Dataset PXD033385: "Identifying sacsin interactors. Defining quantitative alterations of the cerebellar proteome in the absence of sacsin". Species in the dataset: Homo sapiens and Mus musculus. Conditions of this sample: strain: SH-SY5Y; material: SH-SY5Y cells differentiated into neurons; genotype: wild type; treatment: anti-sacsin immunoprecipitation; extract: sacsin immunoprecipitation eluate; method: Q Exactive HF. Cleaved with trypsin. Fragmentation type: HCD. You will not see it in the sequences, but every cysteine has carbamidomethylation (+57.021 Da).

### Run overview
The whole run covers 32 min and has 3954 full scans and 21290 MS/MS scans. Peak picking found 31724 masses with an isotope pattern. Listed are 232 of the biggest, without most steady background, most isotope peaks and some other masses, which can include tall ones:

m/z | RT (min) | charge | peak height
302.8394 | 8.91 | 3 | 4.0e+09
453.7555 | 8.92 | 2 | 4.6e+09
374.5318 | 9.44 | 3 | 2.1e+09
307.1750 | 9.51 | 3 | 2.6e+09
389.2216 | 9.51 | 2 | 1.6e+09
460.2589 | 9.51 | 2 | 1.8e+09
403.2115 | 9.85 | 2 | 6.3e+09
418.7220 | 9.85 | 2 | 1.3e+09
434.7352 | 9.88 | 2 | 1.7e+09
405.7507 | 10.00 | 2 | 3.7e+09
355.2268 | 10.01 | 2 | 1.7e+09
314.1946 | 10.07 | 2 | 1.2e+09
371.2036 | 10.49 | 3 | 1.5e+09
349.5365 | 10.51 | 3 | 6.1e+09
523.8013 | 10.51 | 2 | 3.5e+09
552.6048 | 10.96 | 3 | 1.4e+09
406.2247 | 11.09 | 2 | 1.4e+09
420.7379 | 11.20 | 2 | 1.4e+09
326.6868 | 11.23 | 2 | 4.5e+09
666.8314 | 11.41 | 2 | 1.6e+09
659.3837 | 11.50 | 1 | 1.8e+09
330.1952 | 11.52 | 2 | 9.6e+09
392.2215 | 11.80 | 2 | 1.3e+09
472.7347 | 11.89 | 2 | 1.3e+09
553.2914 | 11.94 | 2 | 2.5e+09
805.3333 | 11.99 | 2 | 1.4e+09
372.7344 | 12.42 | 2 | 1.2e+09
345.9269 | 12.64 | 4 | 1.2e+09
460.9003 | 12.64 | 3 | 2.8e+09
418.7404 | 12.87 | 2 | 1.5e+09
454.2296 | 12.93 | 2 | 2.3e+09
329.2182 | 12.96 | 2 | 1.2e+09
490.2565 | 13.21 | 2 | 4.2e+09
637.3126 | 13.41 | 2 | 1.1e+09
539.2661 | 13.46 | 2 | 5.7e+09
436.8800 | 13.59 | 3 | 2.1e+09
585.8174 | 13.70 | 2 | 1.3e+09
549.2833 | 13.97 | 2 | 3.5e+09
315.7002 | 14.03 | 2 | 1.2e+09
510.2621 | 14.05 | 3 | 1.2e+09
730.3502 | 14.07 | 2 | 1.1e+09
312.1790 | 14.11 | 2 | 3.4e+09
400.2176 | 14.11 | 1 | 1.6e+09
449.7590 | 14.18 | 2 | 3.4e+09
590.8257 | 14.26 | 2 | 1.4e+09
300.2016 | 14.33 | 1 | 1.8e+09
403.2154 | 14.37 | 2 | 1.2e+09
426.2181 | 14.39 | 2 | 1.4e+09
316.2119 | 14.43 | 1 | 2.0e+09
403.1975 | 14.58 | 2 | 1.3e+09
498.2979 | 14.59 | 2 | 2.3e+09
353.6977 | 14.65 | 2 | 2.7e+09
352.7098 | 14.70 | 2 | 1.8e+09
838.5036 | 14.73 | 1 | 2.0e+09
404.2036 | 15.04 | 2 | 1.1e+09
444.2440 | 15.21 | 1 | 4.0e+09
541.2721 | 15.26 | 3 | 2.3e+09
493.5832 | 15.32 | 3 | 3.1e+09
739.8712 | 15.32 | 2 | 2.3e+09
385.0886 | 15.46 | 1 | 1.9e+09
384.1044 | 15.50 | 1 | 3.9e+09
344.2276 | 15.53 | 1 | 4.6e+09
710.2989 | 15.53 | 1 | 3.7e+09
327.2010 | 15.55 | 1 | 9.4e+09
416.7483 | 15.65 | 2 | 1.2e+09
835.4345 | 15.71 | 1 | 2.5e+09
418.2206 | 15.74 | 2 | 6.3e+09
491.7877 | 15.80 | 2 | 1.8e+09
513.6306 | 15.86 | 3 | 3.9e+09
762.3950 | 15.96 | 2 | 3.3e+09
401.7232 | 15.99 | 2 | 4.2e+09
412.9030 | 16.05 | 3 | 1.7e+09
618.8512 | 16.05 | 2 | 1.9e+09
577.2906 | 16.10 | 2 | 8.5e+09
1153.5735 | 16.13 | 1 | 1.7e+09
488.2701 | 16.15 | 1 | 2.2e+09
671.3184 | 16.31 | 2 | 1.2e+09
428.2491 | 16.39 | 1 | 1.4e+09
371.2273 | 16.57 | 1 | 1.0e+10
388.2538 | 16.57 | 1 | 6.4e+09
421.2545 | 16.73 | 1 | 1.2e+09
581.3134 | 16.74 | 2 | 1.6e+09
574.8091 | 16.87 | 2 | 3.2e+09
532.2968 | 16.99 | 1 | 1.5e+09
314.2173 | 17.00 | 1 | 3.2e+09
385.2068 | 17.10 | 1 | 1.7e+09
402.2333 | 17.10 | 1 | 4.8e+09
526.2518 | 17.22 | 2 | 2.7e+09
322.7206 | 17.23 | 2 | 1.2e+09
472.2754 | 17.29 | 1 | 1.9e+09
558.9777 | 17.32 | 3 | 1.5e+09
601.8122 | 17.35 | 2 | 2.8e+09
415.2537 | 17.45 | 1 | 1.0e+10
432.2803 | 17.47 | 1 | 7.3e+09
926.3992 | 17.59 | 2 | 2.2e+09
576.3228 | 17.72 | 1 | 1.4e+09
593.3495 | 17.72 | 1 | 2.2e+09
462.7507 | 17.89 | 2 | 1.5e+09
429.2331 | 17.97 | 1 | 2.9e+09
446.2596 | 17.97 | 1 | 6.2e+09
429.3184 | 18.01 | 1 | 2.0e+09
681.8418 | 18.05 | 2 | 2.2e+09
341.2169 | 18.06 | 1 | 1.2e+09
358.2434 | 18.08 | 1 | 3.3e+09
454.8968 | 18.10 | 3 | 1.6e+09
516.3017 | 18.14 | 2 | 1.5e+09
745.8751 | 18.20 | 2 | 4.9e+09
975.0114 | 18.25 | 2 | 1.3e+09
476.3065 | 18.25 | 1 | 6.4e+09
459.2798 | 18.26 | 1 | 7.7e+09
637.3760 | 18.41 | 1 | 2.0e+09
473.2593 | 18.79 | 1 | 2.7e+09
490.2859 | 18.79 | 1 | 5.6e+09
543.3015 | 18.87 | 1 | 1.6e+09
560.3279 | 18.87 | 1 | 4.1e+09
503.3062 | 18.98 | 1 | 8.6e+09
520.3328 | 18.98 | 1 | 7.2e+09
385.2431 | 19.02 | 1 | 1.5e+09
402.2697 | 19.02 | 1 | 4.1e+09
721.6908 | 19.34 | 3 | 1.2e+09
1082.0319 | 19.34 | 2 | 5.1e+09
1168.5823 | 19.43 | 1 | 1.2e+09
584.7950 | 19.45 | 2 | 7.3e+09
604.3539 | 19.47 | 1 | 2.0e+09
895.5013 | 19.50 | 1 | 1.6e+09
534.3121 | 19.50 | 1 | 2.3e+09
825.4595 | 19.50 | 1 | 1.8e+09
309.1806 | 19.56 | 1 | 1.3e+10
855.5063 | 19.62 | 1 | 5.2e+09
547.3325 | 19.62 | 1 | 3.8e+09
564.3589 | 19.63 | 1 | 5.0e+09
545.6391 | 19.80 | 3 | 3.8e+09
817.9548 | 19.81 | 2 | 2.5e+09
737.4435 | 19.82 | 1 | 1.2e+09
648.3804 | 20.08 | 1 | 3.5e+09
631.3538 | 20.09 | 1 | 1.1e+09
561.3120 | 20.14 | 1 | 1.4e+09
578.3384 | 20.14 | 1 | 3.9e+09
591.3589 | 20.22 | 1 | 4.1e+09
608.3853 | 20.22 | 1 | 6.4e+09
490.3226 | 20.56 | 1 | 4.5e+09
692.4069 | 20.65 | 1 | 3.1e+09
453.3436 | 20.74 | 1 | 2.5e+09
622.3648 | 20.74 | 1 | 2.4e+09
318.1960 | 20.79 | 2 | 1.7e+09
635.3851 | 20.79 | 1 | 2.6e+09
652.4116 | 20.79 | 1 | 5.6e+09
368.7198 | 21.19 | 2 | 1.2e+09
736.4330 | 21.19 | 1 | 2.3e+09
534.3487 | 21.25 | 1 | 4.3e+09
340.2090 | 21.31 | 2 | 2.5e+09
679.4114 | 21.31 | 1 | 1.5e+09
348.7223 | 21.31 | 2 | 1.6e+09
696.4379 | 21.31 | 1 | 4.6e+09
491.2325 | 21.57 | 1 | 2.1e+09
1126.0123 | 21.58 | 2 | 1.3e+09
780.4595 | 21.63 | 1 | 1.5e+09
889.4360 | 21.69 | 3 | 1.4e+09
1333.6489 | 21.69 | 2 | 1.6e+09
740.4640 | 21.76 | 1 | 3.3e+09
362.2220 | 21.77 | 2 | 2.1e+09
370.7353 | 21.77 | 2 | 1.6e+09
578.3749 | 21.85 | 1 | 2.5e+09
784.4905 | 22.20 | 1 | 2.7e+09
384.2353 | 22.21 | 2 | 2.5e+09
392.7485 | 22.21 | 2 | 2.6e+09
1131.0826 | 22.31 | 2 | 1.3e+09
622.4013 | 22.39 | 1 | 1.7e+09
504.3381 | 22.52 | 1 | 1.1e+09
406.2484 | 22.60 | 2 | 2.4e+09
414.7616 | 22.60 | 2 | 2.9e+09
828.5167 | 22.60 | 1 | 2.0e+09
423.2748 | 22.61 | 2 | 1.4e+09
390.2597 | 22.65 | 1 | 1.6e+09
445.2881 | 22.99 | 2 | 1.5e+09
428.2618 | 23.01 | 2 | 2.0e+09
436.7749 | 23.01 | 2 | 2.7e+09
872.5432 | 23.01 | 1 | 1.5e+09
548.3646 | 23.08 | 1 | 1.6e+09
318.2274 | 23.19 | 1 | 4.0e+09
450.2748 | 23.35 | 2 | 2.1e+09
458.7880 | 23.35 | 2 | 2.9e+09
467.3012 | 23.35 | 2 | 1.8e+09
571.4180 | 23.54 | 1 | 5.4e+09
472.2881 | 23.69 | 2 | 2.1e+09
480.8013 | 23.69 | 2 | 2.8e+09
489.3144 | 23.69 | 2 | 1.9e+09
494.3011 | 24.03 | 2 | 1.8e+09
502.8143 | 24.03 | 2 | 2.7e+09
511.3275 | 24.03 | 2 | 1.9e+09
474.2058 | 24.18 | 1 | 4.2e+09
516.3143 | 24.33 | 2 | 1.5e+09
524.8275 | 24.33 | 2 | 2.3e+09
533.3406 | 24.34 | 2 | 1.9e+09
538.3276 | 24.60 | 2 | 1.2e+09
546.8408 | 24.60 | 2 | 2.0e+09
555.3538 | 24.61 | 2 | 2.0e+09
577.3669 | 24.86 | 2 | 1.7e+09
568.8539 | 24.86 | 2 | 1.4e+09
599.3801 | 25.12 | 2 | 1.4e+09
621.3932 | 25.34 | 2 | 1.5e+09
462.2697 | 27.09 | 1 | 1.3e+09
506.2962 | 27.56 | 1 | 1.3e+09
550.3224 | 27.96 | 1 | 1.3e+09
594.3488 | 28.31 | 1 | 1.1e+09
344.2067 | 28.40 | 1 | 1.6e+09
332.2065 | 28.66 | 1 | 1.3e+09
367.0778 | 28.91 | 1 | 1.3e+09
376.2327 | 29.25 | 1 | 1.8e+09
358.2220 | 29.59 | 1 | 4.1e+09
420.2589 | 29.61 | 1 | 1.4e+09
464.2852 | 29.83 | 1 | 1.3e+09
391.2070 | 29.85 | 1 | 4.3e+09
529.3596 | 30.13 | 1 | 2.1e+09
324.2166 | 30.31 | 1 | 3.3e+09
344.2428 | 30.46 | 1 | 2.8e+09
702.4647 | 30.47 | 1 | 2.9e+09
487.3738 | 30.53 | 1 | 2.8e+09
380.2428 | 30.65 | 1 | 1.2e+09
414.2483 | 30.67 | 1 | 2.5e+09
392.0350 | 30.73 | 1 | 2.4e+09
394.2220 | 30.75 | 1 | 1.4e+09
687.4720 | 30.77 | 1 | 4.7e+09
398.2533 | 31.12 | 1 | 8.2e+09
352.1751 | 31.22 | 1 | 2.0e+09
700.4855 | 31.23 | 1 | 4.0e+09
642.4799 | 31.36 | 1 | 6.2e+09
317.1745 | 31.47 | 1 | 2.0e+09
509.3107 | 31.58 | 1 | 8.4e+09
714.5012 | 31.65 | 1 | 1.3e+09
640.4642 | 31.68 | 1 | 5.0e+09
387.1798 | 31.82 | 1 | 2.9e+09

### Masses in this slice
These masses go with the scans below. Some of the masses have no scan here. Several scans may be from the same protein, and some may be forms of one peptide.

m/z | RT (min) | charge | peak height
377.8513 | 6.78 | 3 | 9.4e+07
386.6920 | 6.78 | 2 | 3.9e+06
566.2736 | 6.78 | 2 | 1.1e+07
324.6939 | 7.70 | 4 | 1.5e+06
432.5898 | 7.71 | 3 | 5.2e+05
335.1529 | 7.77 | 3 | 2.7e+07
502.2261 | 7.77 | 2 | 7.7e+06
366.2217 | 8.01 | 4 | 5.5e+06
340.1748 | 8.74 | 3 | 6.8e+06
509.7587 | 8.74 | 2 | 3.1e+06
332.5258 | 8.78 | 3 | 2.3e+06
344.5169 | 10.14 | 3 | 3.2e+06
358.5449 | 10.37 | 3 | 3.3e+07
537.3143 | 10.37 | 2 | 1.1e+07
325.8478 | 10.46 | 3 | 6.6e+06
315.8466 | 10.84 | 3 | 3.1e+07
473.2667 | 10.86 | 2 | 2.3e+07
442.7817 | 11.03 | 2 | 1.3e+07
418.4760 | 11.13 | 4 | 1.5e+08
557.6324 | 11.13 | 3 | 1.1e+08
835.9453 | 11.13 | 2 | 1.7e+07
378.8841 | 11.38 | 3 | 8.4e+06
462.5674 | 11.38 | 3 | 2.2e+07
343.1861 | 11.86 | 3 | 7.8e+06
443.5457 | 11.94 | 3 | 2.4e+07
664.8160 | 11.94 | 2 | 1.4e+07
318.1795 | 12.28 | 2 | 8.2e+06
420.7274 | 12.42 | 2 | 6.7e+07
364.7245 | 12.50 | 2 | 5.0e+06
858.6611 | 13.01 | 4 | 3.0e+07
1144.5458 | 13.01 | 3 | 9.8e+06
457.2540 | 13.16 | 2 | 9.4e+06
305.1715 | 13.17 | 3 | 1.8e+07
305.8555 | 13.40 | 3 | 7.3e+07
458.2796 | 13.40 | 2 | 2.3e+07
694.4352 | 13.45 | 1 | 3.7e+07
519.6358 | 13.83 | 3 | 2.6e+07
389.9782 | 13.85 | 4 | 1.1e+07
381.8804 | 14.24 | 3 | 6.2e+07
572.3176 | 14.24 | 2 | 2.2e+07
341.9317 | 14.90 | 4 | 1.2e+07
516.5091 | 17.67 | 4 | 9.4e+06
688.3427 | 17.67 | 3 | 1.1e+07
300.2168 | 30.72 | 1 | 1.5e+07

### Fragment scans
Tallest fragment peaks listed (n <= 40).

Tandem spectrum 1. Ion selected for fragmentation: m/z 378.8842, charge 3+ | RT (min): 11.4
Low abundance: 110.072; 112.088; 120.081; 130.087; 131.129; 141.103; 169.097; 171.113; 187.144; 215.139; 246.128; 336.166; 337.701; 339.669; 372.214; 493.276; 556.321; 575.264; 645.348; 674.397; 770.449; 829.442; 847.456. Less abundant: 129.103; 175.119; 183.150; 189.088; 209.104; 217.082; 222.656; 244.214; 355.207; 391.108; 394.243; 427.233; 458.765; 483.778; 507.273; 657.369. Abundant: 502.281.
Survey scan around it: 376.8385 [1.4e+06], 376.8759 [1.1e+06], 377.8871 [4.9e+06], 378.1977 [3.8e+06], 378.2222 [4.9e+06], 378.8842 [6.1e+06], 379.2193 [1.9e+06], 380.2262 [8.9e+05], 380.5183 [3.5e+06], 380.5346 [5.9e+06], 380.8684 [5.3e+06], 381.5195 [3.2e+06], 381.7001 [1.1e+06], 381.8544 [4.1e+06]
ID: APLGSPSPRPR (90%)
Assignments: 112.088 [imm. R-17]; 141.103 [a(2)]; 169.097 [b(2)]; 175.119 [y(1)]; 355.207 [y(6)^2]; 427.233 [y(8)^2]; 483.778 [y(9)^2]

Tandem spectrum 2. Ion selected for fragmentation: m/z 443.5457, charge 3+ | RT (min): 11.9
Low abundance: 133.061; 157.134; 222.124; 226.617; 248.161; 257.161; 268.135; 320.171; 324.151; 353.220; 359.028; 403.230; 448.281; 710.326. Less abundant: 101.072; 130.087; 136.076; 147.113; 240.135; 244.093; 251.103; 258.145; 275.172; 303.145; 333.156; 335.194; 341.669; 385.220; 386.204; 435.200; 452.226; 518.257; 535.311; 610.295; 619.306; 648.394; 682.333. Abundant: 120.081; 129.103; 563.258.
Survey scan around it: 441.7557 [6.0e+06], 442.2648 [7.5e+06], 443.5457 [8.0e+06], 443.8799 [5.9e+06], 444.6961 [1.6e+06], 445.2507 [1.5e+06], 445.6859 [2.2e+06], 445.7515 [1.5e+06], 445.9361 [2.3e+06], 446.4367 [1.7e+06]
ID: YRDQFTDQQK (99%)
Assignments: 101.072 [imm. Q]; 120.081 [imm. F]; 129.103 [y(1)-18]; 130.087 [y(1)-17]; 136.076 [imm. Y]; 147.113 [y(1)]; 244.093 [int DQ]; 257.161 [y(2)-18]; 258.145 [y(2)-17]; 275.172 [y(2)]; 303.145 [b(2)-17]; 320.171 [b(2)]; 385.220 [y(3)-18]; 386.204 [y(3)-17]; 403.230 [y(3)]; 435.200 [b(3)]; 518.257 [y(4)]; 563.258 [b(4)]; 619.306 [y(5)]; 682.333 [a(5)]; 710.326 [b(5)]

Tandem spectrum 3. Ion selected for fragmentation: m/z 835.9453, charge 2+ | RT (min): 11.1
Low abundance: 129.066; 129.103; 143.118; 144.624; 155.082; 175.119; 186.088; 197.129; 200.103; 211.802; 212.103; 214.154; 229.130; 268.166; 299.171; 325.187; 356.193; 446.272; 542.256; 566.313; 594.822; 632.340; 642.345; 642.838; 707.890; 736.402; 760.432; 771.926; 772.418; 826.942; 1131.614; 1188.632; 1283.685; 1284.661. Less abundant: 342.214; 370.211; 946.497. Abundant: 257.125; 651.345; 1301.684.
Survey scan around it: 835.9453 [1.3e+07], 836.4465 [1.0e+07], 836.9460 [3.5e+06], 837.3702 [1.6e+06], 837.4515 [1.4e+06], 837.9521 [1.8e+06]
ID: GAAGIP(ox)GGKGEKGETGLR (90%)
Assignments: 129.066 [b(2)]; 175.119 [y(1)]; 200.103 [b(3)]; 229.130 [a(4)]; 257.125 [b(4)]; 342.214 [a(5)]; 356.193 [int P(ox)GGK]; 370.211 [b(5)]; 446.272 [y(4)]; 542.256 [int P(ox)GGKGE]; 566.313 [y(11)^2]; 594.822 [y(12)^2]; 632.340 [y(6)]; 642.345 [y(13)-18^2]; 642.838 [y(13)-17^2]; 651.345 [y(13)^2]; 707.890 [y(14)^2]; 736.402 [y(15)^2]; 760.432 [y(7)]; 826.942 [prec-18^2]; 946.497 [y(9)]; 1131.614 [y(11)]; 1188.632 [y(12)]; 1283.685 [y(13)-18]; 1284.661 [y(13)-17]; 1301.684 [y(13)]

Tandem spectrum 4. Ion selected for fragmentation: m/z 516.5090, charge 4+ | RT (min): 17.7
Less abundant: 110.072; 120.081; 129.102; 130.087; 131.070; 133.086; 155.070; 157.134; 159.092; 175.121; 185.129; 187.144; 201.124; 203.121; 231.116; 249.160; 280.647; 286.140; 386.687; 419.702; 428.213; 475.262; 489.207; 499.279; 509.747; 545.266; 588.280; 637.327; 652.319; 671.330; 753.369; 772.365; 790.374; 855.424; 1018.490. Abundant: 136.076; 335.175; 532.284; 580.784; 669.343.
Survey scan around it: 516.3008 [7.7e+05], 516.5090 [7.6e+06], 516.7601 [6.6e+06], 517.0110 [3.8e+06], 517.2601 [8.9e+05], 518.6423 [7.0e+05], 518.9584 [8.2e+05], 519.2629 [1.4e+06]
ID: CKEAVTTIAAYWHGTQAR (98%)
Assignments: 110.072 [imm. H]; 136.076 [imm. Y]; 157.134 [int IA-28]; 159.092 [imm. W]; 175.121 [y(1)]; 185.129 [int IA]; 201.124 [int VT]; 335.175 [y(6)^2]; 386.687 [b(7)-18^2]; 419.702 [y(7)-17^2]; 428.213 [y(7)^2]; 475.262 [y(4)]; 489.207 [b(4)]; 509.747 [y(8)^2]; 532.284 [y(5)]; 545.266 [y(9)^2]; 580.784 [y(10)^2]; 588.280 [b(5)]; 637.327 [y(11)^2]; 652.319 [y(6)-17]; 669.343 [y(6)]; 772.365 [b(7)-18]; 790.374 [b(7)]; 855.424 [y(7)]; 1018.490 [y(8)]

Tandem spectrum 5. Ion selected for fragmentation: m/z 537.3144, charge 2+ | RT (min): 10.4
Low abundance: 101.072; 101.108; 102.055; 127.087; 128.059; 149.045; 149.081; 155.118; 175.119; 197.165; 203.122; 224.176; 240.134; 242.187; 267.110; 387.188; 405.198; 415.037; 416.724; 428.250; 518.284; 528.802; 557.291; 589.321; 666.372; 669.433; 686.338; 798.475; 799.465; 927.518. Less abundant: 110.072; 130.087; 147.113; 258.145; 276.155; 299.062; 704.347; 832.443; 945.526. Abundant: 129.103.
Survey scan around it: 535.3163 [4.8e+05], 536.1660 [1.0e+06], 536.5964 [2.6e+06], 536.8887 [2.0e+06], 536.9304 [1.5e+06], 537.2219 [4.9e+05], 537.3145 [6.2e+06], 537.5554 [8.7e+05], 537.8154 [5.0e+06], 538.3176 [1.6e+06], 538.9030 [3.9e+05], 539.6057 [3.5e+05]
ID: KLKDAIEEK (99%)
Assignments: 101.108 [a(1)]; 102.055 [imm. E]; 129.103 [y(1)-18]; 130.087 [y(1)-17]; 147.113 [y(1)]; 224.176 [b(2)-18]; 242.187 [b(2)]; 258.145 [y(2)-18]; 276.155 [y(2)]; 387.188 [y(3)-18]; 405.198 [y(3)]; 416.724 [y(7)^2]; 428.250 [int LKDA]; 518.284 [y(4)]; 528.802 [prec-17^2]; 589.321 [y(5)]; 669.433 [b(6)]; 686.338 [y(6)-18]; 704.347 [y(6)]; 798.475 [b(7)]; 832.443 [y(7)]; 927.518 [b(8)]; 945.526 [y(8)]

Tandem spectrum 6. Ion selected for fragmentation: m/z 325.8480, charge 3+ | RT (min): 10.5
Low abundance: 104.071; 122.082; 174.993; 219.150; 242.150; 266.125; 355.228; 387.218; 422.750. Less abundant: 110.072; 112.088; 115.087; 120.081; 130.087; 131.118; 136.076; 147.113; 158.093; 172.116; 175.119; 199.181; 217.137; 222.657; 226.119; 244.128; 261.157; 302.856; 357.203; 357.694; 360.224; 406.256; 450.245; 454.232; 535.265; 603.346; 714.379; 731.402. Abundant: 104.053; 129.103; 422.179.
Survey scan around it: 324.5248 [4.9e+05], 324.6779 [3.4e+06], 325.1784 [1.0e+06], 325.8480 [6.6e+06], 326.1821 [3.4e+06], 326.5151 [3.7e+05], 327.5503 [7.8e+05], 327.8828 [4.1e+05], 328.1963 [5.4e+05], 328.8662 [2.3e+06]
ID: MLQDKVNK (99%)
Assignments: 104.053 [imm. M]; 129.103 [y(1)-18]; 130.087 [y(1)-17]; 147.113 [y(1)]; 217.137 [a(2)]; 244.128 [y(2)-17]; 261.157 [y(2)]; 357.203 [y(6)-18^2]; 357.694 [y(6)-17^2]; 360.224 [y(3)]; 422.750 [y(7)^2]; 603.346 [y(5)]; 714.379 [y(6)-17]; 731.402 [y(6)]

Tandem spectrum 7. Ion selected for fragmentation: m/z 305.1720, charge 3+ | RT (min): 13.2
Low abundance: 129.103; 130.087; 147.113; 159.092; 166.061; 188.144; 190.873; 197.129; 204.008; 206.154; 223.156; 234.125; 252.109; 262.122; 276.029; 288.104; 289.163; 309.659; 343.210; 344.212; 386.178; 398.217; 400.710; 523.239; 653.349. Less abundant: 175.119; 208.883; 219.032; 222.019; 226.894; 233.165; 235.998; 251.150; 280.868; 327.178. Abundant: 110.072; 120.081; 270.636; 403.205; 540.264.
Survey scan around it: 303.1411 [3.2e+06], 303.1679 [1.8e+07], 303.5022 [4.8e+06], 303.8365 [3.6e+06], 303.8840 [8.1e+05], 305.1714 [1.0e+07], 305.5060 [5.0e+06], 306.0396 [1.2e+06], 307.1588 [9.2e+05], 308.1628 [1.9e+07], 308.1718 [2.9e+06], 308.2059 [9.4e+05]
ID: LFLHNNR (99%)
Assignments: 110.072 [imm. H]; 120.081 [imm. F]; 175.119 [y(1)]; 223.156 [int LH-28]; 233.165 [a(2)]; 251.150 [int LH]; 252.109 [int HN]; 262.122 [y(4)-17^2]; 270.636 [y(4)^2]; 289.163 [y(2)]; 327.178 [y(5)^2]; 386.178 [y(3)-17]; 398.217 [int FLH]; 400.710 [y(6)^2]; 403.205 [y(3)]; 523.239 [y(4)-17]; 540.264 [y(4)]; 653.349 [y(5)]

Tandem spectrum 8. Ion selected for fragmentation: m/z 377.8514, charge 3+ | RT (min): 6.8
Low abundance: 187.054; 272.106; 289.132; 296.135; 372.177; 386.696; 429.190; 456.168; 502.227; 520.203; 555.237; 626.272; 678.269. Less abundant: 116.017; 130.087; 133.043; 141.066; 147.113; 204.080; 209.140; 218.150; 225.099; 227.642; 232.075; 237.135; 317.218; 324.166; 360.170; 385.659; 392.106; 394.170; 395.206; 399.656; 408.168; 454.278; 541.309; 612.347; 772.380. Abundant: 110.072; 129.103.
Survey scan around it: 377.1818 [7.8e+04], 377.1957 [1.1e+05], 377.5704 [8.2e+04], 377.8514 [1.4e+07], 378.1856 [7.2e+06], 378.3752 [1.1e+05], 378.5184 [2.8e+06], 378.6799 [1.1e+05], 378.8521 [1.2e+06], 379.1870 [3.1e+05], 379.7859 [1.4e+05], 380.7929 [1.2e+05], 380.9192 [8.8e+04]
ID: KCACASHVAK (99%)
Assignments: 110.072 [imm. H]; 129.103 [y(1)-18]; 130.087 [y(1)-17]; 133.043 [imm. C(cam)]; 147.113 [y(1)]; 204.080 [int CA-28]; 209.140 [int HV-28]; 218.150 [y(2)]; 225.099 [int SH]; 227.642 [y(4)^2]; 232.075 [int CA]; 237.135 [int HV]; 272.106 [b(2)-17]; 289.132 [b(2)]; 296.135 [int ASH]; 317.218 [y(3)]; 324.166 [int SHV]; 360.170 [b(3)]; 372.177 [prec-17^3]; 386.696 [y(7)^2]; 392.106 [int CAC]; 395.206 [int ASHV]; 399.656 [b(7)-17^2]; 408.168 [b(7)^2]; 454.278 [y(4)]; 456.168 [int CASH]; 502.227 [y(9)^2]; 520.203 [b(4)]; 541.309 [y(5)]; 612.347 [y(6)]; 678.269 [b(6)]; 772.380 [y(7)]

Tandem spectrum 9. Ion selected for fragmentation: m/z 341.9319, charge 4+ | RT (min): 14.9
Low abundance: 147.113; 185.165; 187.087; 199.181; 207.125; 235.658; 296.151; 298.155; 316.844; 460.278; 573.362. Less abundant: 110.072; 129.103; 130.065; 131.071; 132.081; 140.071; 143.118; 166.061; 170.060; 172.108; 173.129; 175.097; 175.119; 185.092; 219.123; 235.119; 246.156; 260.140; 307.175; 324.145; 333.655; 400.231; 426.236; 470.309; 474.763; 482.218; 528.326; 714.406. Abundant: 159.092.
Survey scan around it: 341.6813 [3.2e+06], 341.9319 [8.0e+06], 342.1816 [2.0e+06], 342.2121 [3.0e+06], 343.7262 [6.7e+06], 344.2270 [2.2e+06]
ID: QTWPHWKGPAR at M+1 (99%)
Assignments: 110.072 [imm. H]; 159.092 [imm. W]; 172.108 [y(3)^2]; 175.119 [y(1)]; 207.125 [int PH-28]; 235.119 [int PH]; 246.156 [y(2)]; 296.151 [int HW-28]; 316.844 [y(8)^3]; 324.145 [int HW]; 400.231 [y(4)]; 426.236 [y(7)^2]; 474.763 [y(8)^2]; 528.326 [y(5)]; 714.406 [y(6)]

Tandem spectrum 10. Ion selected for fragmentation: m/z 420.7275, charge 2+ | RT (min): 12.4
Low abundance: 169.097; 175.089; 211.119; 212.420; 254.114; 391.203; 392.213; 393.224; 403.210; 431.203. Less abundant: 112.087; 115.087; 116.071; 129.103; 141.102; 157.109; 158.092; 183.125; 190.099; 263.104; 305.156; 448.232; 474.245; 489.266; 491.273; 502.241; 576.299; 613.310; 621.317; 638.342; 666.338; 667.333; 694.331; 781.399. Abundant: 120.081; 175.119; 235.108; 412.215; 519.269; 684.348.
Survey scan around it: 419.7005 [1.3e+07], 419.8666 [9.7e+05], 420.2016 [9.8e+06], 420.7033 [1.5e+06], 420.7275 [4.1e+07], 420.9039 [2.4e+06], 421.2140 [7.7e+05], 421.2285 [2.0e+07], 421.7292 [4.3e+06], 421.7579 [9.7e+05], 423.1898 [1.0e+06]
ID: RAGYAFR (99%)
Assignments: 112.087 [imm. R-17]; 120.081 [imm. F]; 157.109 [y(1)-18]; 158.092 [y(1)-17]; 175.119 [y(1)]; 211.119 [b(2)-17]; 235.108 [int YA]; 393.224 [y(3)]; 412.215 [prec-17^2]; 431.203 [b(4)-17]; 448.232 [b(4)]; 491.273 [a(5)]; 502.241 [b(5)-17]; 519.269 [b(5)]; 613.310 [y(5)]; 638.342 [a(6)]; 666.338 [b(6)]; 684.348 [y(6)]

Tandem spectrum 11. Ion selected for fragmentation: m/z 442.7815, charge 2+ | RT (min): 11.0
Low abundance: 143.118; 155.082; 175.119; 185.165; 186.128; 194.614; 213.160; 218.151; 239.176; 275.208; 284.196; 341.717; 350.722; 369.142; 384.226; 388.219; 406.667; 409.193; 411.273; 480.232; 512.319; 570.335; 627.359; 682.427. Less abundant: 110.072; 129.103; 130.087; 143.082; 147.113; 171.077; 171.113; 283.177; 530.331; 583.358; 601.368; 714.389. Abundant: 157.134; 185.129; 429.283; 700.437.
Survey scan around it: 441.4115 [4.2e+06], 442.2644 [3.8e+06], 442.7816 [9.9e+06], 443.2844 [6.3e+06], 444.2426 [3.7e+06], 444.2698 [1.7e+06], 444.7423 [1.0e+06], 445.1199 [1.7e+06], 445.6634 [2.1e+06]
ID: ALVATPGKK (99%)
Assignments: 129.103 [y(1)-18]; 130.087 [y(1)-17]; 143.118 [int VA-28]; 147.113 [y(1)]; 155.082 [int PG]; 157.134 [a(2)]; 171.113 [int VA]; 185.129 [b(2)]; 185.165 [int LV-28]; 213.160 [int LV]; 275.208 [y(2)]; 283.177 [int PGK]; 284.196 [b(3)]; 341.717 [y(7)-18^2]; 350.722 [y(7)^2]; 384.226 [int TPGK]; 411.273 [y(4)-18]; 429.283 [y(4)]; 512.319 [y(5)-18]; 530.331 [y(5)]; 583.358 [y(6)-18]; 601.368 [y(6)]; 682.427 [y(7)-18]; 700.437 [y(7)]

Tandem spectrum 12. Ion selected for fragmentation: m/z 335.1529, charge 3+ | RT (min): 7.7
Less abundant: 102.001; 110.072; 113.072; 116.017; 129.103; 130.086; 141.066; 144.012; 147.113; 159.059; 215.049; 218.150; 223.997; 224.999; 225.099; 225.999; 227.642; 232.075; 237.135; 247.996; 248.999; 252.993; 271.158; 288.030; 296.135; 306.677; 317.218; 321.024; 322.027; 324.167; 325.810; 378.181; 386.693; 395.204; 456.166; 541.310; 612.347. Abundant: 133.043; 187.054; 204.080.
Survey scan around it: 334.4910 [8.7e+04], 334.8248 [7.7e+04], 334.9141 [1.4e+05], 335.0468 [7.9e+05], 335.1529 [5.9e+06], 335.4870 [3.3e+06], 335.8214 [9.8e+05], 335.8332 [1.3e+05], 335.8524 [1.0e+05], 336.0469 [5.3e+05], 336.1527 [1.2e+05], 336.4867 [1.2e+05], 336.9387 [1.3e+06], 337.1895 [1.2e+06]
Relative to scan 8, the neutral mass is about 128.10 Da lighter. Recurring here: that scan's y(1), y(2), y(3), y(4)^2, y(5), y(6) and y(7)^2. Moved by the same mass: that scan's b(3) to 232.075 (b(2) here).
ID: CACASHVAK (99%)
Assignments: 110.072 [imm. H]; 129.103 [y(1)-18]; 130.086 [y(1)-17]; 133.043 [a(1)]; 147.113 [y(1)]; 204.080 [a(2)]; 218.150 [y(2)]; 225.099 [int SH]; 227.642 [y(4)^2]; 232.075 [b(2)]; 237.135 [int HV]; 271.158 [y(5)^2]; 296.135 [int ASH]; 306.677 [y(6)^2]; 317.218 [y(3)]; 324.167 [int SHV]; 378.181 [y(7)-17^2]; 386.693 [y(7)^2]; 395.204 [int ASHV]; 456.166 [int CASH]; 541.310 [y(5)]; 612.347 [y(6)]

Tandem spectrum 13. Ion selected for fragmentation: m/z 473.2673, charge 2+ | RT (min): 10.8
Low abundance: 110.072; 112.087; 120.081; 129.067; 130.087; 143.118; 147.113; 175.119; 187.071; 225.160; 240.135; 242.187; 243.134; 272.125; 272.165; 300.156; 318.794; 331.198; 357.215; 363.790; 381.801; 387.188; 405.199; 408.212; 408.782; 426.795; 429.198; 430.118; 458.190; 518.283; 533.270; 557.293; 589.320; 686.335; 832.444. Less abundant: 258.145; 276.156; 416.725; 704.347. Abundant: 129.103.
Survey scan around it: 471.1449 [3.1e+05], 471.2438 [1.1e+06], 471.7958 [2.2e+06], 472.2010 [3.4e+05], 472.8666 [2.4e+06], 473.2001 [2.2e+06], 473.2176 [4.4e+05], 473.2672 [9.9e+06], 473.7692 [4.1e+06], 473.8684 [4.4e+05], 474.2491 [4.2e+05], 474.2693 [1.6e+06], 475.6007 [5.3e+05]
Relative to scan 5, the neutral mass is about 128.09 Da lighter. Recurring here: that scan's y(1), y(2), y(3), y(4), y(5), y(6), y(7) and y(7)^2.
ID: LKDAIEEK (99%)
Assignments: 129.103 [y(1)-18]; 130.087 [y(1)-17]; 147.113 [y(1)]; 187.071 [int DA]; 225.160 [b(2)-17]; 242.187 [b(2)]; 243.134 [int IE]; 258.145 [y(2)-18]; 276.156 [y(2)]; 300.156 [int DAI]; 357.215 [b(3)]; 387.188 [y(3)-18]; 405.199 [y(3)]; 408.212 [y(7)-17^2]; 416.725 [y(7)^2]; 429.198 [int DAIE]; 518.283 [y(4)]; 589.320 [y(5)]; 686.335 [y(6)-18]; 704.347 [y(6)]; 832.444 [y(7)]

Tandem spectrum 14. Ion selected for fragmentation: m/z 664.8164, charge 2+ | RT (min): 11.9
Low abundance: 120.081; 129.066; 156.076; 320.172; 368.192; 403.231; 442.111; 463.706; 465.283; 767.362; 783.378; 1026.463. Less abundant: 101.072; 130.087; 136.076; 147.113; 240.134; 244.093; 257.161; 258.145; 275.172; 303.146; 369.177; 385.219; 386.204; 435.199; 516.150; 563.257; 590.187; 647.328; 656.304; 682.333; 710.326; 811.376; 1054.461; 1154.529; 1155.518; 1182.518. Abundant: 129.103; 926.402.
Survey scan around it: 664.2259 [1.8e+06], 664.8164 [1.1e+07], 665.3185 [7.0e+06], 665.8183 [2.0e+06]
Same neutral mass as scan 2, in a different charge state and at about the same time. The peaks in common include that scan's b(2), b(3), b(4), b(5), y(1), y(2) and y(3).
ID: YRDQFTDQQK (99%)
Assignments: 101.072 [imm. Q]; 120.081 [imm. F]; 129.103 [y(1)-18]; 130.087 [y(1)-17]; 136.076 [imm. Y]; 147.113 [y(1)]; 244.093 [int DQ]; 257.161 [y(2)-18]; 258.145 [y(2)-17]; 275.172 [y(2)]; 303.146 [b(2)-17]; 320.172 [b(2)]; 385.219 [y(3)-18]; 386.204 [y(3)-17]; 403.231 [y(3)]; 435.199 [b(3)]; 463.706 [b(7)^2]; 563.257 [b(4)]; 656.304 [prec-17^2]; 682.333 [a(5)]; 710.326 [b(5)]; 783.378 [a(6)]; 811.376 [b(6)]; 926.402 [b(7)]; 1026.463 [a(8)]; 1054.461 [b(8)]; 1154.529 [a(9)]; 1182.518 [b(9)]

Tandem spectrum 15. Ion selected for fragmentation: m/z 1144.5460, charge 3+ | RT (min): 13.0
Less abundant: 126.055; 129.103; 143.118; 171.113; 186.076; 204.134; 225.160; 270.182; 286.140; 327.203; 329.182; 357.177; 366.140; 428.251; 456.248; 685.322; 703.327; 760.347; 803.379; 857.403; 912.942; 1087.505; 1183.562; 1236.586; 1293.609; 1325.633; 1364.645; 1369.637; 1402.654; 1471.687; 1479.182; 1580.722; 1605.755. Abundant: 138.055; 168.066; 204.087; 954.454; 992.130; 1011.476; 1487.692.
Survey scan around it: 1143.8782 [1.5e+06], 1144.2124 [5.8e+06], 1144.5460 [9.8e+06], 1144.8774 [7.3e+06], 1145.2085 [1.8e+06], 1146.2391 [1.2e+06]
ID: GLVGEP(ox)GPAGSKGESGNKGEPGSVGAQGPPGPSGEEGK (35%)
Assignments: 129.103 [y(1)-18]; 143.118 [a(2)]; 171.113 [b(2)]; 204.134 [y(2)]; 270.182 [b(3)]; 286.140 [int VGE]; 327.203 [b(4)]; 428.251 [a(5)]; 456.248 [b(5)]; 685.322 [y(7)-18]; 703.327 [y(7)]; 760.347 [y(8)]; 857.403 [y(9)]; 912.942 [b(20)^2]; 954.454 [y(10)]; 1011.476 [y(11)]; 1605.755 [b(36)-18^2]

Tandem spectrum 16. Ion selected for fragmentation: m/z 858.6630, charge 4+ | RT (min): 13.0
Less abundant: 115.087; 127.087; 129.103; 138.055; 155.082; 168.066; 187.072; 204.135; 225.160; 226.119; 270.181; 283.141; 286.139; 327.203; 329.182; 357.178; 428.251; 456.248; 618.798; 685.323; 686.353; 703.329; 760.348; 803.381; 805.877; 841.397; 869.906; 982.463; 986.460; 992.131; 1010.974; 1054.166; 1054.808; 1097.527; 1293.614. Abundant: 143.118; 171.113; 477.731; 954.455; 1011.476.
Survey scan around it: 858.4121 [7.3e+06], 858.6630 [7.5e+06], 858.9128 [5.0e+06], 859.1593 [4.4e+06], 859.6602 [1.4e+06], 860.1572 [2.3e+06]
ID: GLVGEP(ox)GPAGSKGESGNKGEPGSVGAQGPPGPSGEEGK (15%) / GLVGEPGPAGSKGESGNKGEP(ox)GSVGAQGPPGPSGEEGK (15%)
Localization is not certain.
Assignments (top candidate): 127.087 [int GP-28]; 129.103 [y(1)-18]; 143.118 [a(2)]; 155.082 [int GP]; 171.113 [b(2)]; 187.072 [int GE]; 204.135 [y(2)]; 226.119 [int GPA]; 270.181 [b(3)]; 283.141 [int QGP]; 286.139 [int VGE]; 327.203 [b(4)]; 428.251 [a(5)]; 456.248 [b(5)]; 477.731 [y(10)^2]; 685.323 [y(7)-18]; 703.329 [y(7)]; 760.348 [y(8)]; 954.455 [y(10)]; 1011.476 [y(11)]

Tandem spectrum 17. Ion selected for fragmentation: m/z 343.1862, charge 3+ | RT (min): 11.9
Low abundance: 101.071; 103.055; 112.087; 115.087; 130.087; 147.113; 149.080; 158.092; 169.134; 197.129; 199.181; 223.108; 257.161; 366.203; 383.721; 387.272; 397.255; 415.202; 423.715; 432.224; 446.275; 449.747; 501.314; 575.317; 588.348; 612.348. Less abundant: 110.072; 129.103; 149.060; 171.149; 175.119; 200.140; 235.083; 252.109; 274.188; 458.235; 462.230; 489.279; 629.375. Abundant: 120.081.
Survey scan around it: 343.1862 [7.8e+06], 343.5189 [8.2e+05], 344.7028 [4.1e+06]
ID: FNHQNIVR (99%)
Assignments: 101.071 [imm. Q]; 110.072 [imm. H]; 112.087 [imm. R-17]; 120.081 [imm. F]; 158.092 [y(1)-17]; 175.119 [y(1)]; 252.109 [int NH]; 257.161 [y(2)-17]; 274.188 [y(2)]; 383.721 [y(6)^2]; 387.272 [y(3)]; 432.224 [y(7)-17^2]; 501.314 [y(4)]; 612.348 [y(5)-17]; 629.375 [y(5)]

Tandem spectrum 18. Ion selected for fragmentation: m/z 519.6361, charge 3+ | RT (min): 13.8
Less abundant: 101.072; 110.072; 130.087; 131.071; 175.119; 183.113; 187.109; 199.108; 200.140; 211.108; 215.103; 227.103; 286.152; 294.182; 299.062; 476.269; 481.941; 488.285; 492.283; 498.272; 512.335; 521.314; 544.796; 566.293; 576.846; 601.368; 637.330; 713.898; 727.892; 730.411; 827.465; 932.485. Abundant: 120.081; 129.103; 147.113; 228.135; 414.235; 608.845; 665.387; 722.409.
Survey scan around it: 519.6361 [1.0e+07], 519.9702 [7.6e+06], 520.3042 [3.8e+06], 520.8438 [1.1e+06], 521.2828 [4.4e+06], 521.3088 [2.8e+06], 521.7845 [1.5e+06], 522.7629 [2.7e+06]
ID: INLKRPPTAGSQFK (99%)
Assignments: 101.072 [imm. Q]; 120.081 [imm. F]; 129.103 [y(1)-18]; 130.087 [y(1)-17]; 147.113 [y(1)]; 199.108 [int PT]; 200.140 [a(2)]; 211.108 [b(2)-17]; 228.135 [b(2)]; 294.182 [y(2)]; 481.941 [y(13)^3]; 512.335 [int NLKR]; 544.796 [y(10)^2]; 566.293 [y(5)]; 608.845 [y(11)^2]; 637.330 [y(6)]; 665.387 [y(12)^2]; 713.898 [y(13)-17^2]; 722.409 [y(13)^2]; 932.485 [y(9)]

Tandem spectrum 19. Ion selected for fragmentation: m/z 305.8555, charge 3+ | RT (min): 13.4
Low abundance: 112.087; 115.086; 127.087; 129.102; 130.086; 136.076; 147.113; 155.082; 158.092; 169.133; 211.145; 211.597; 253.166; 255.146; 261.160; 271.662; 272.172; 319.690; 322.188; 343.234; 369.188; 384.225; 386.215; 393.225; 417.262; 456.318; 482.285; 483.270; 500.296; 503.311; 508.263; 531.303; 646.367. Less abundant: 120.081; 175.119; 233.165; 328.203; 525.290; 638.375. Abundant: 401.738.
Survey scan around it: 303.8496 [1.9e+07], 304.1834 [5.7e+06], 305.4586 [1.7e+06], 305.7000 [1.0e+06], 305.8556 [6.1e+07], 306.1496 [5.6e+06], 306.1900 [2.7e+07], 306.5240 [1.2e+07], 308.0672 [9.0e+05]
ID: IFIRNPR (99%)
Assignments: 112.087 [imm. R-17]; 120.081 [imm. F]; 158.092 [y(1)-17]; 175.119 [y(1)]; 233.165 [a(2)]; 255.146 [y(2)-17]; 261.160 [b(2)]; 271.662 [y(4)^2]; 272.172 [y(2)]; 319.690 [y(5)-17^2]; 328.203 [y(5)^2]; 369.188 [y(3)-17]; 386.215 [y(3)]; 393.225 [y(6)-17^2]; 401.738 [y(6)^2]; 417.262 [int FIR]; 525.290 [y(4)-17]; 531.303 [int FIRN]; 638.375 [y(5)-17]

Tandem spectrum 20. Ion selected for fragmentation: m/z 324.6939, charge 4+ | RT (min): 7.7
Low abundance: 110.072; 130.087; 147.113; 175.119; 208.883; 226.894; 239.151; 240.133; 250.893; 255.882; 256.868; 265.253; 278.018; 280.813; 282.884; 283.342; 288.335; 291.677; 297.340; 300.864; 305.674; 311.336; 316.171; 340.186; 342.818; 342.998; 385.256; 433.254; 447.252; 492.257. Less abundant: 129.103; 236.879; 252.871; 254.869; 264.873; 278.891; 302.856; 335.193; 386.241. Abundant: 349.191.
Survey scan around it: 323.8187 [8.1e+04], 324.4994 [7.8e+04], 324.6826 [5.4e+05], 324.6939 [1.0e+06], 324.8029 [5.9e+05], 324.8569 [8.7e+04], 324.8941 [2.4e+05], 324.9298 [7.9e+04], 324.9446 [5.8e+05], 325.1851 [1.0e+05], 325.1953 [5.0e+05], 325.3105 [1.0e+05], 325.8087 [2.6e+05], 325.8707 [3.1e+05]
ID: RRPEASPVQKK (90%)
Assignments: 129.103 [y(1)-18]; 130.087 [y(1)-17]; 147.113 [y(1)]; 305.674 [b(5)^2]; 340.186 [b(6)-18^2]; 349.191 [b(6)^2]; 385.256 [y(3)-18]; 386.241 [y(3)-17]; 447.252 [b(8)^2]

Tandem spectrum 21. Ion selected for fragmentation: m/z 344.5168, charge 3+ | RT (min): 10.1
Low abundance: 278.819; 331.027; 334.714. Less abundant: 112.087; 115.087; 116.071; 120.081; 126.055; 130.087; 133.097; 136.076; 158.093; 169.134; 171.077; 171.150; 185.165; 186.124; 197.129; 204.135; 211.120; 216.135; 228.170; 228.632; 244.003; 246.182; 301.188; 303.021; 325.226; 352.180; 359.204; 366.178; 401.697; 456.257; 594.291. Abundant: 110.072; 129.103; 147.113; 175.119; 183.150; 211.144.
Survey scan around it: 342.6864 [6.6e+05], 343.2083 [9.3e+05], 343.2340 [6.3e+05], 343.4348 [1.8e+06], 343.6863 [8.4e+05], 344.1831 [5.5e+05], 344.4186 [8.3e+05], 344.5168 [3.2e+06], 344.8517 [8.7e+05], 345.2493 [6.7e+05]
ID: ESDASKIPGK (90%)
Assignments: 129.103 [y(1)-18]; 130.087 [y(1)-17]; 147.113 [y(1)]; 186.124 [y(2)-18]; 204.135 [y(2)]; 301.188 [y(3)]; 366.178 [b(7)^2]

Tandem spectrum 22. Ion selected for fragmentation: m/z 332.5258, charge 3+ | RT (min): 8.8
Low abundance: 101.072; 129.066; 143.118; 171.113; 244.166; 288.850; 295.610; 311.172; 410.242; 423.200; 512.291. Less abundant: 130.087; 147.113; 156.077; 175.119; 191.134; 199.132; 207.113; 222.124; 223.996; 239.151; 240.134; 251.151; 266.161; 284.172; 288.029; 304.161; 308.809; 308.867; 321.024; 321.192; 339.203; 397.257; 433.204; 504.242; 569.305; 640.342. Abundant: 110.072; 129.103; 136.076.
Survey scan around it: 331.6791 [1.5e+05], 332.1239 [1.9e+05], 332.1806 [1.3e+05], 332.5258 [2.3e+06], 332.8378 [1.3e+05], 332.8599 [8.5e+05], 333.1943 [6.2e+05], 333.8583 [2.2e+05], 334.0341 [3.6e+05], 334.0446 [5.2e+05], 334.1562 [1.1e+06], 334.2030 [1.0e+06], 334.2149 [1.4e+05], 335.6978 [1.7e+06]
ID: QKVAGDLHK (99%)
Assignments: 101.072 [a(1)]; 110.072 [imm. H]; 129.103 [y(1)-18]; 130.087 [y(1)-17]; 147.113 [y(1)]; 199.132 [y(3)^2]; 239.151 [b(2)-18]; 240.134 [b(2)-17]; 266.161 [y(2)-18]; 284.172 [y(2)]; 339.203 [b(3)-17]; 397.257 [y(3)]; 410.242 [b(4)-17]; 423.200 [int GDLH]; 569.305 [y(5)]; 640.342 [y(6)]

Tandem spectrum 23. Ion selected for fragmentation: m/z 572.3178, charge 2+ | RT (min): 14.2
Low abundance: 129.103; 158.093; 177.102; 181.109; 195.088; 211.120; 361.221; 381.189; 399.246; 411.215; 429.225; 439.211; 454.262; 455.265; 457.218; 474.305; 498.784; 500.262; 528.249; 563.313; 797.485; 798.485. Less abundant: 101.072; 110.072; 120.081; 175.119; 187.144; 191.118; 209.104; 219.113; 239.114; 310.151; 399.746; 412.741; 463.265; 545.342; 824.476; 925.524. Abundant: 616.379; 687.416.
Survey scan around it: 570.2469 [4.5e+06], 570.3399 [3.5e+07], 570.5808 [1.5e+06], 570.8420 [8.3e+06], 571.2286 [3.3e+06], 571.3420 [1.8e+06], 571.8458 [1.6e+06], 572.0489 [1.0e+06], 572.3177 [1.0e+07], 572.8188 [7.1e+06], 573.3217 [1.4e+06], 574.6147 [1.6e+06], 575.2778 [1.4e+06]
ID: FATHAAALSVR (99%)
Assignments: 110.072 [imm. H]; 120.081 [imm. F]; 158.093 [y(1)-17]; 175.119 [y(1)]; 181.109 [int HA-28]; 191.118 [a(2)]; 209.104 [int HA]; 211.120 [int TH-28]; 219.113 [b(2)]; 239.114 [int TH]; 310.151 [int ATH]; 361.221 [y(3)]; 381.189 [int ATHA]; 412.741 [y(8)^2]; 429.225 [a(4)]; 439.211 [b(4)-18]; 454.262 [y(9)-18^2]; 457.218 [b(4)]; 463.265 [y(9)^2]; 474.305 [y(4)]; 498.784 [y(10)^2]; 545.342 [y(5)]; 563.313 [prec-18^2]; 616.379 [y(6)]; 687.416 [y(7)]; 824.476 [y(8)]; 925.524 [y(9)]

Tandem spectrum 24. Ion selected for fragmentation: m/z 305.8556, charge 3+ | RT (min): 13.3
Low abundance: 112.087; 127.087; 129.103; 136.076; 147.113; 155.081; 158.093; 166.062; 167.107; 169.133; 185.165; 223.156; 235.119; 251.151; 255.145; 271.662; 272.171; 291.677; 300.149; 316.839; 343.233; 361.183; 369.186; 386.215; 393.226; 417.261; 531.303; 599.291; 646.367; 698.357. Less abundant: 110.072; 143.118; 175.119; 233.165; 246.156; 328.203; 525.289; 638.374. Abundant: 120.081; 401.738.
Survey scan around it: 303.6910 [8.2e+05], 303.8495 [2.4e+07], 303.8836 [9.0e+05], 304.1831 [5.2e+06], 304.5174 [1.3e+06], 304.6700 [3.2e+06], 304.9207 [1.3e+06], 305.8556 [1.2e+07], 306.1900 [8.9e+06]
The same precursor as scan 19 and at about the same time. The peaks in common include that scan's y(1), y(2), y(3), y(4)^2, y(5)^2 and y(6)^2.
ID: IFIRNPR (99%)
Assignments: 112.087 [imm. R-17]; 120.081 [imm. F]; 158.093 [y(1)-17]; 175.119 [y(1)]; 233.165 [a(2)]; 255.145 [y(2)-17]; 271.662 [y(4)^2]; 272.171 [y(2)]; 328.203 [y(5)^2]; 369.186 [y(3)-17]; 386.215 [y(3)]; 393.226 [y(6)-17^2]; 401.738 [y(6)^2]; 417.261 [int FIR]; 525.289 [y(4)-17]; 531.303 [int FIRN]; 638.374 [y(5)-17]

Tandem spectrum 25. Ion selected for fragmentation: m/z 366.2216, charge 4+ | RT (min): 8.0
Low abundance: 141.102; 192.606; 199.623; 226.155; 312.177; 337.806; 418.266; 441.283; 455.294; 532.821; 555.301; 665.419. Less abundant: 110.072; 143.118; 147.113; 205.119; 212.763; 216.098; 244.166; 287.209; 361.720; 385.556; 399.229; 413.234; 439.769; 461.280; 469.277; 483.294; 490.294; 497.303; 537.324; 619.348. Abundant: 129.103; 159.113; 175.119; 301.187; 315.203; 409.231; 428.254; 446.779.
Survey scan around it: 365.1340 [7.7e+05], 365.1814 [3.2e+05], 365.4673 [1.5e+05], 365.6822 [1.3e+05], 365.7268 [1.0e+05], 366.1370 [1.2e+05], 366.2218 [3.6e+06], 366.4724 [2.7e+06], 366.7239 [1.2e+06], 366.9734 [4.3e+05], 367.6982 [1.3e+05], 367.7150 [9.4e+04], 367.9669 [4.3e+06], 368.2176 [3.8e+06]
ID: K(me2)SAPATGGVKKPHR (65%)
Assignments: 110.072 [imm. H]; 175.119 [y(1)]; 205.119 [y(3)^2]; 216.098 [int TGG]; 226.155 [b(2)-18]; 244.166 [b(2)]; 287.209 [a(3)]; 312.177 [y(2)]; 315.203 [b(3)]; 361.720 [prec-18^4]; 399.229 [b(9)^2]; 409.231 [y(3)]; 439.769 [y(8)^2]; 455.294 [a(5)]; 483.294 [b(5)]; 490.294 [y(9)^2]; 537.324 [y(4)]; 665.419 [y(5)]

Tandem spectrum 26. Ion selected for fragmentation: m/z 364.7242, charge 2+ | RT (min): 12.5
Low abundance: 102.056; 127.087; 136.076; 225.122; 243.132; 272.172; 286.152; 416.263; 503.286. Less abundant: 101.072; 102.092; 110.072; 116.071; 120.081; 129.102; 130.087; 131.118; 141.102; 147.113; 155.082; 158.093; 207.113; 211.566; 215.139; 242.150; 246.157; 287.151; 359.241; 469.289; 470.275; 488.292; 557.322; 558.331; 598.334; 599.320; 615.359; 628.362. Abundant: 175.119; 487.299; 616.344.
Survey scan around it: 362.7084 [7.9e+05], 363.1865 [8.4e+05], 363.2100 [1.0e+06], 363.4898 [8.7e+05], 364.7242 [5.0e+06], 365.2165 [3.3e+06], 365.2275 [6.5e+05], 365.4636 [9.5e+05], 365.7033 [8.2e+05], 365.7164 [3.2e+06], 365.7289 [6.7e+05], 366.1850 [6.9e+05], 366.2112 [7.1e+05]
ID: AVAGAIAR (65%) / IGQAIAR (15%)
Another sequence also explains some of the peaks.
Assignments (top candidate): 158.093 [y(1)-17]; 175.119 [y(1)]; 242.150 [b(3)]; 246.157 [y(2)]; 359.241 [y(3)]; 470.275 [y(5)-17]; 487.299 [y(5)]

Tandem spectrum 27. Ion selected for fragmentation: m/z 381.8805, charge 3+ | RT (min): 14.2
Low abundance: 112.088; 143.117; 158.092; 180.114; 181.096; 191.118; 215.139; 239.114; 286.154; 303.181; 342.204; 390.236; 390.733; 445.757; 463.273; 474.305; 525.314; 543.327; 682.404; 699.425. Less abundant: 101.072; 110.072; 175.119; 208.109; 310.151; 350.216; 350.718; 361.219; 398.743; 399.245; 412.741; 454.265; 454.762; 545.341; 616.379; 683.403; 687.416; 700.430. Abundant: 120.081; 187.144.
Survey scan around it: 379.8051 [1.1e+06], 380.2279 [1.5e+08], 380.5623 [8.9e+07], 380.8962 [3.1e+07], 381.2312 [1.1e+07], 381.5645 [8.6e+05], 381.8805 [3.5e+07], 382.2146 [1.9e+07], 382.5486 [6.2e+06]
Same neutral mass as scan 23, at another charge and at about the same time. The peaks in common include that scan's y(1), y(3), y(4), y(5), y(6), y(7) and y(8)^2.
ID: FATHAAALSVR (99%)
Assignments: 110.072 [imm. H]; 112.088 [imm. R-17]; 120.081 [imm. F]; 158.092 [y(1)-17]; 175.119 [y(1)]; 191.118 [a(2)]; 239.114 [int TH]; 310.151 [int ATH]; 361.219 [y(3)]; 412.741 [y(8)^2]; 454.265 [y(9)-18^2]; 474.305 [y(4)]; 545.341 [y(5)]; 616.379 [y(6)]; 687.416 [y(7)]

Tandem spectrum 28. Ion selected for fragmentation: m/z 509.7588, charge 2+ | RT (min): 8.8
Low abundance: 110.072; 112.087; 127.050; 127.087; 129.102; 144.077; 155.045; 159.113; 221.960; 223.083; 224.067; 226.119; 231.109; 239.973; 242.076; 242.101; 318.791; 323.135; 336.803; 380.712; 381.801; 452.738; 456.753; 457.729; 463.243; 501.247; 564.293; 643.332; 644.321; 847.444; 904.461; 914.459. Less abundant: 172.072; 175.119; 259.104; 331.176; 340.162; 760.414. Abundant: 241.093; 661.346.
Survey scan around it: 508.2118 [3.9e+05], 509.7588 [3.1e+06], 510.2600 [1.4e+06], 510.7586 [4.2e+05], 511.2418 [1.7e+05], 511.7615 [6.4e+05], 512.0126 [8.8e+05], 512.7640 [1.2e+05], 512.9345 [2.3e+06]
ID: NGSVPTCKR (99%)
Assignments: 112.087 [imm. R-17]; 144.077 [a(2)]; 155.045 [b(2)-17]; 172.072 [b(2)]; 175.119 [y(1)]; 231.109 [a(3)]; 241.093 [b(3)-18]; 242.076 [b(3)-17]; 259.104 [b(3)]; 331.176 [y(5)^2]; 340.162 [b(4)-18]; 380.712 [y(6)^2]; 452.738 [y(8)^2]; 463.243 [y(3)]; 501.247 [prec-17^2]; 564.293 [y(4)]; 643.332 [y(5)-18]; 644.321 [y(5)-17]; 661.346 [y(5)]; 760.414 [y(6)]; 847.444 [y(7)]; 904.461 [y(8)]

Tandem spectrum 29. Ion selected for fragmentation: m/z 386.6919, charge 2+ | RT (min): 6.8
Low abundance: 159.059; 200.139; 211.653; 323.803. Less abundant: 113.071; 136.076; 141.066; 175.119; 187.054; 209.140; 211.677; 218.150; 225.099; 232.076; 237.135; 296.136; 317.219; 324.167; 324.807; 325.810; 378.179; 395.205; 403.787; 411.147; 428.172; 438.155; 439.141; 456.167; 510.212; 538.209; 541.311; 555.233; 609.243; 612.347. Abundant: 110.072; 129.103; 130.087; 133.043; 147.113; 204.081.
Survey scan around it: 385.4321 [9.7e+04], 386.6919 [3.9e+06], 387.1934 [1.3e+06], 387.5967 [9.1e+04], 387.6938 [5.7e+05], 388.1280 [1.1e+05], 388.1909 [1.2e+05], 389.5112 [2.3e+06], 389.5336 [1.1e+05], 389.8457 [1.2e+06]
Compared with scan 12, this peptide measures about 231.07 Da lighter. Recurring here: scan 12's b(2), y(1), y(2), y(3), y(5) and y(6).
ID: CASHVAK (98%)
Assignments: 110.072 [imm. H]; 129.103 [y(1)-18]; 130.087 [y(1)-17]; 133.043 [a(1)]; 147.113 [y(1)]; 200.139 [y(2)-18]; 204.081 [a(2)]; 209.140 [int HV-28]; 218.150 [y(2)]; 225.099 [int SH]; 232.076 [b(2)]; 237.135 [int HV]; 296.136 [int ASH]; 317.219 [y(3)]; 324.167 [int SHV]; 378.179 [prec-17^2]; 395.205 [int ASHV]; 428.172 [a(4)]; 438.155 [b(4)-18]; 456.167 [b(4)]; 541.311 [y(5)]; 555.233 [b(5)]; 612.347 [y(6)]

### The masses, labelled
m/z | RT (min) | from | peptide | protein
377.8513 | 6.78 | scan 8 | KCACASHVAK | DBN1
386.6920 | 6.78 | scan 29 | CASHVAK | DBN1
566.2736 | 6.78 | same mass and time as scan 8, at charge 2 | KCACASHVAK | DBN1
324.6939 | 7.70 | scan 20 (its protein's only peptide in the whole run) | RRPEASPVQKK | MAP7D1 (rests on one peptide)
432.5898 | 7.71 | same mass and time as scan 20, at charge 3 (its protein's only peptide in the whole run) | RRPEASPVQKK | MAP7D1 (rests on one peptide)
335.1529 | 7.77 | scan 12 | CACASHVAK | DBN1
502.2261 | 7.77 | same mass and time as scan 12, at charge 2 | CACASHVAK | DBN1
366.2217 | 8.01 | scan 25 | K(me2)SAPATGGVKKPHR (uncertain) | H3C1 (or a close relative), if the peptide is right
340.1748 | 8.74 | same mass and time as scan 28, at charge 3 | NGSVPTCKR | MYO1B
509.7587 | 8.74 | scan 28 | NGSVPTCKR | MYO1B
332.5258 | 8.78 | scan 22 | QKVAGDLHK | KTN1
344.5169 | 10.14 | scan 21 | ESDASKIPGK | KTN1
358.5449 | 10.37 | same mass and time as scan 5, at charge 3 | KLKDAIEEK | MYO1B
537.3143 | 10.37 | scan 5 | KLKDAIEEK | MYO1B
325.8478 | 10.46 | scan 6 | MLQDKVNK | KTN1
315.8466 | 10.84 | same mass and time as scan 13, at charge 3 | LKDAIEEK | MYO1B
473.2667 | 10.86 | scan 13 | LKDAIEEK | MYO1B
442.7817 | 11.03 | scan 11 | ALVATPGKK | NCL
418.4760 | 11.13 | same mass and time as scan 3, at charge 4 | GAAGIP(ox)GGKGEKGETGLR | Col1a2
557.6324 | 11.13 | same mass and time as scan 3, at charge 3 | GAAGIP(ox)GGKGEKGETGLR | Col1a2
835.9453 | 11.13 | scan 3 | GAAGIP(ox)GGKGEKGETGLR | Col1a2
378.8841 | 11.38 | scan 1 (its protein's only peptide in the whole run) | APLGSPSPRPR | ADAMTS4 (rests on one peptide)
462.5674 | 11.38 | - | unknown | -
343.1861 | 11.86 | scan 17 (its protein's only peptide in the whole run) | FNHQNIVR | ALK (rests on one peptide)
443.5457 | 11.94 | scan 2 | YRDQFTDQQK | MYO1B
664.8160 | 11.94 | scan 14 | YRDQFTDQQK | MYO1B
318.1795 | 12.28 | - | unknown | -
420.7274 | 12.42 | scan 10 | RAGYAFR | MYO1B (or a close relative)
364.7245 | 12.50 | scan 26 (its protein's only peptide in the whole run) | AVAGAIAR (uncertain) | DOK3, if the peptide is right (rests on one peptide)
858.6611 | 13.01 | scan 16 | GLVGEP(ox)GPAGSKGESGNKGEPGSVGAQGPPGPSGEEGK (only a guess) | Col1a2, if the peptide is right
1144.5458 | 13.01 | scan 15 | GLVGEP(ox)GPAGSKGESGNKGEPGSVGAQGPPGPSGEEGK (only a guess) | Col1a2, if the peptide is right
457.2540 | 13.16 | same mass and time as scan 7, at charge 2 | LFLHNNR | PXDN
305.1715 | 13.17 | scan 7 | LFLHNNR | PXDN
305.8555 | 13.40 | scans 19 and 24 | IFIRNPR | MYO1B
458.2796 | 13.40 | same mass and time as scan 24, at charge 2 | IFIRNPR | MYO1B
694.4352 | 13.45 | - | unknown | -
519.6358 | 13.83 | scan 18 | INLKRPPTAGSQFK | MYO1B
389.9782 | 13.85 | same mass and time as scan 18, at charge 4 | INLKRPPTAGSQFK | MYO1B
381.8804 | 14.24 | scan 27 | FATHAAALSVR | SFPQ
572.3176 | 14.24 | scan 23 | FATHAAALSVR | SFPQ
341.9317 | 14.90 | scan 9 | QTWPHWKGPAR at M+1 | MYO1B
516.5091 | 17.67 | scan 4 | CKEAVTTIAAYWHGTQAR | MYO1B
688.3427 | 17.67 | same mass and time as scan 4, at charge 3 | CKEAVTTIAAYWHGTQAR | MYO1B
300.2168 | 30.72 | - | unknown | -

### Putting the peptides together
- Scans 2, 4, 5, 9, 10, 13, 14, 18, 19, 24 and 28: 9 peptides of Unconventional myosin-Ib (MYO1B, O43795). These scans cover residues 562-575, 629-635, 651-661, 685-691, 779-796, 926-935, 978-986 and 1117-1125 of its 1136 residues. 1 of the peptides could also come from a close relative.
- Scans 6, 21 and 22: 3 peptides of Kinectin (KTN1, Q86UP2). These scans cover residues 132-141, 1049-1056 and 1277-1285 of its 1357 residues.
- Scans 8, 12 and 29: 3 peptides of Drebrin (DBN1, Q16643). These scans cover residues 95-104 of its 649 residues.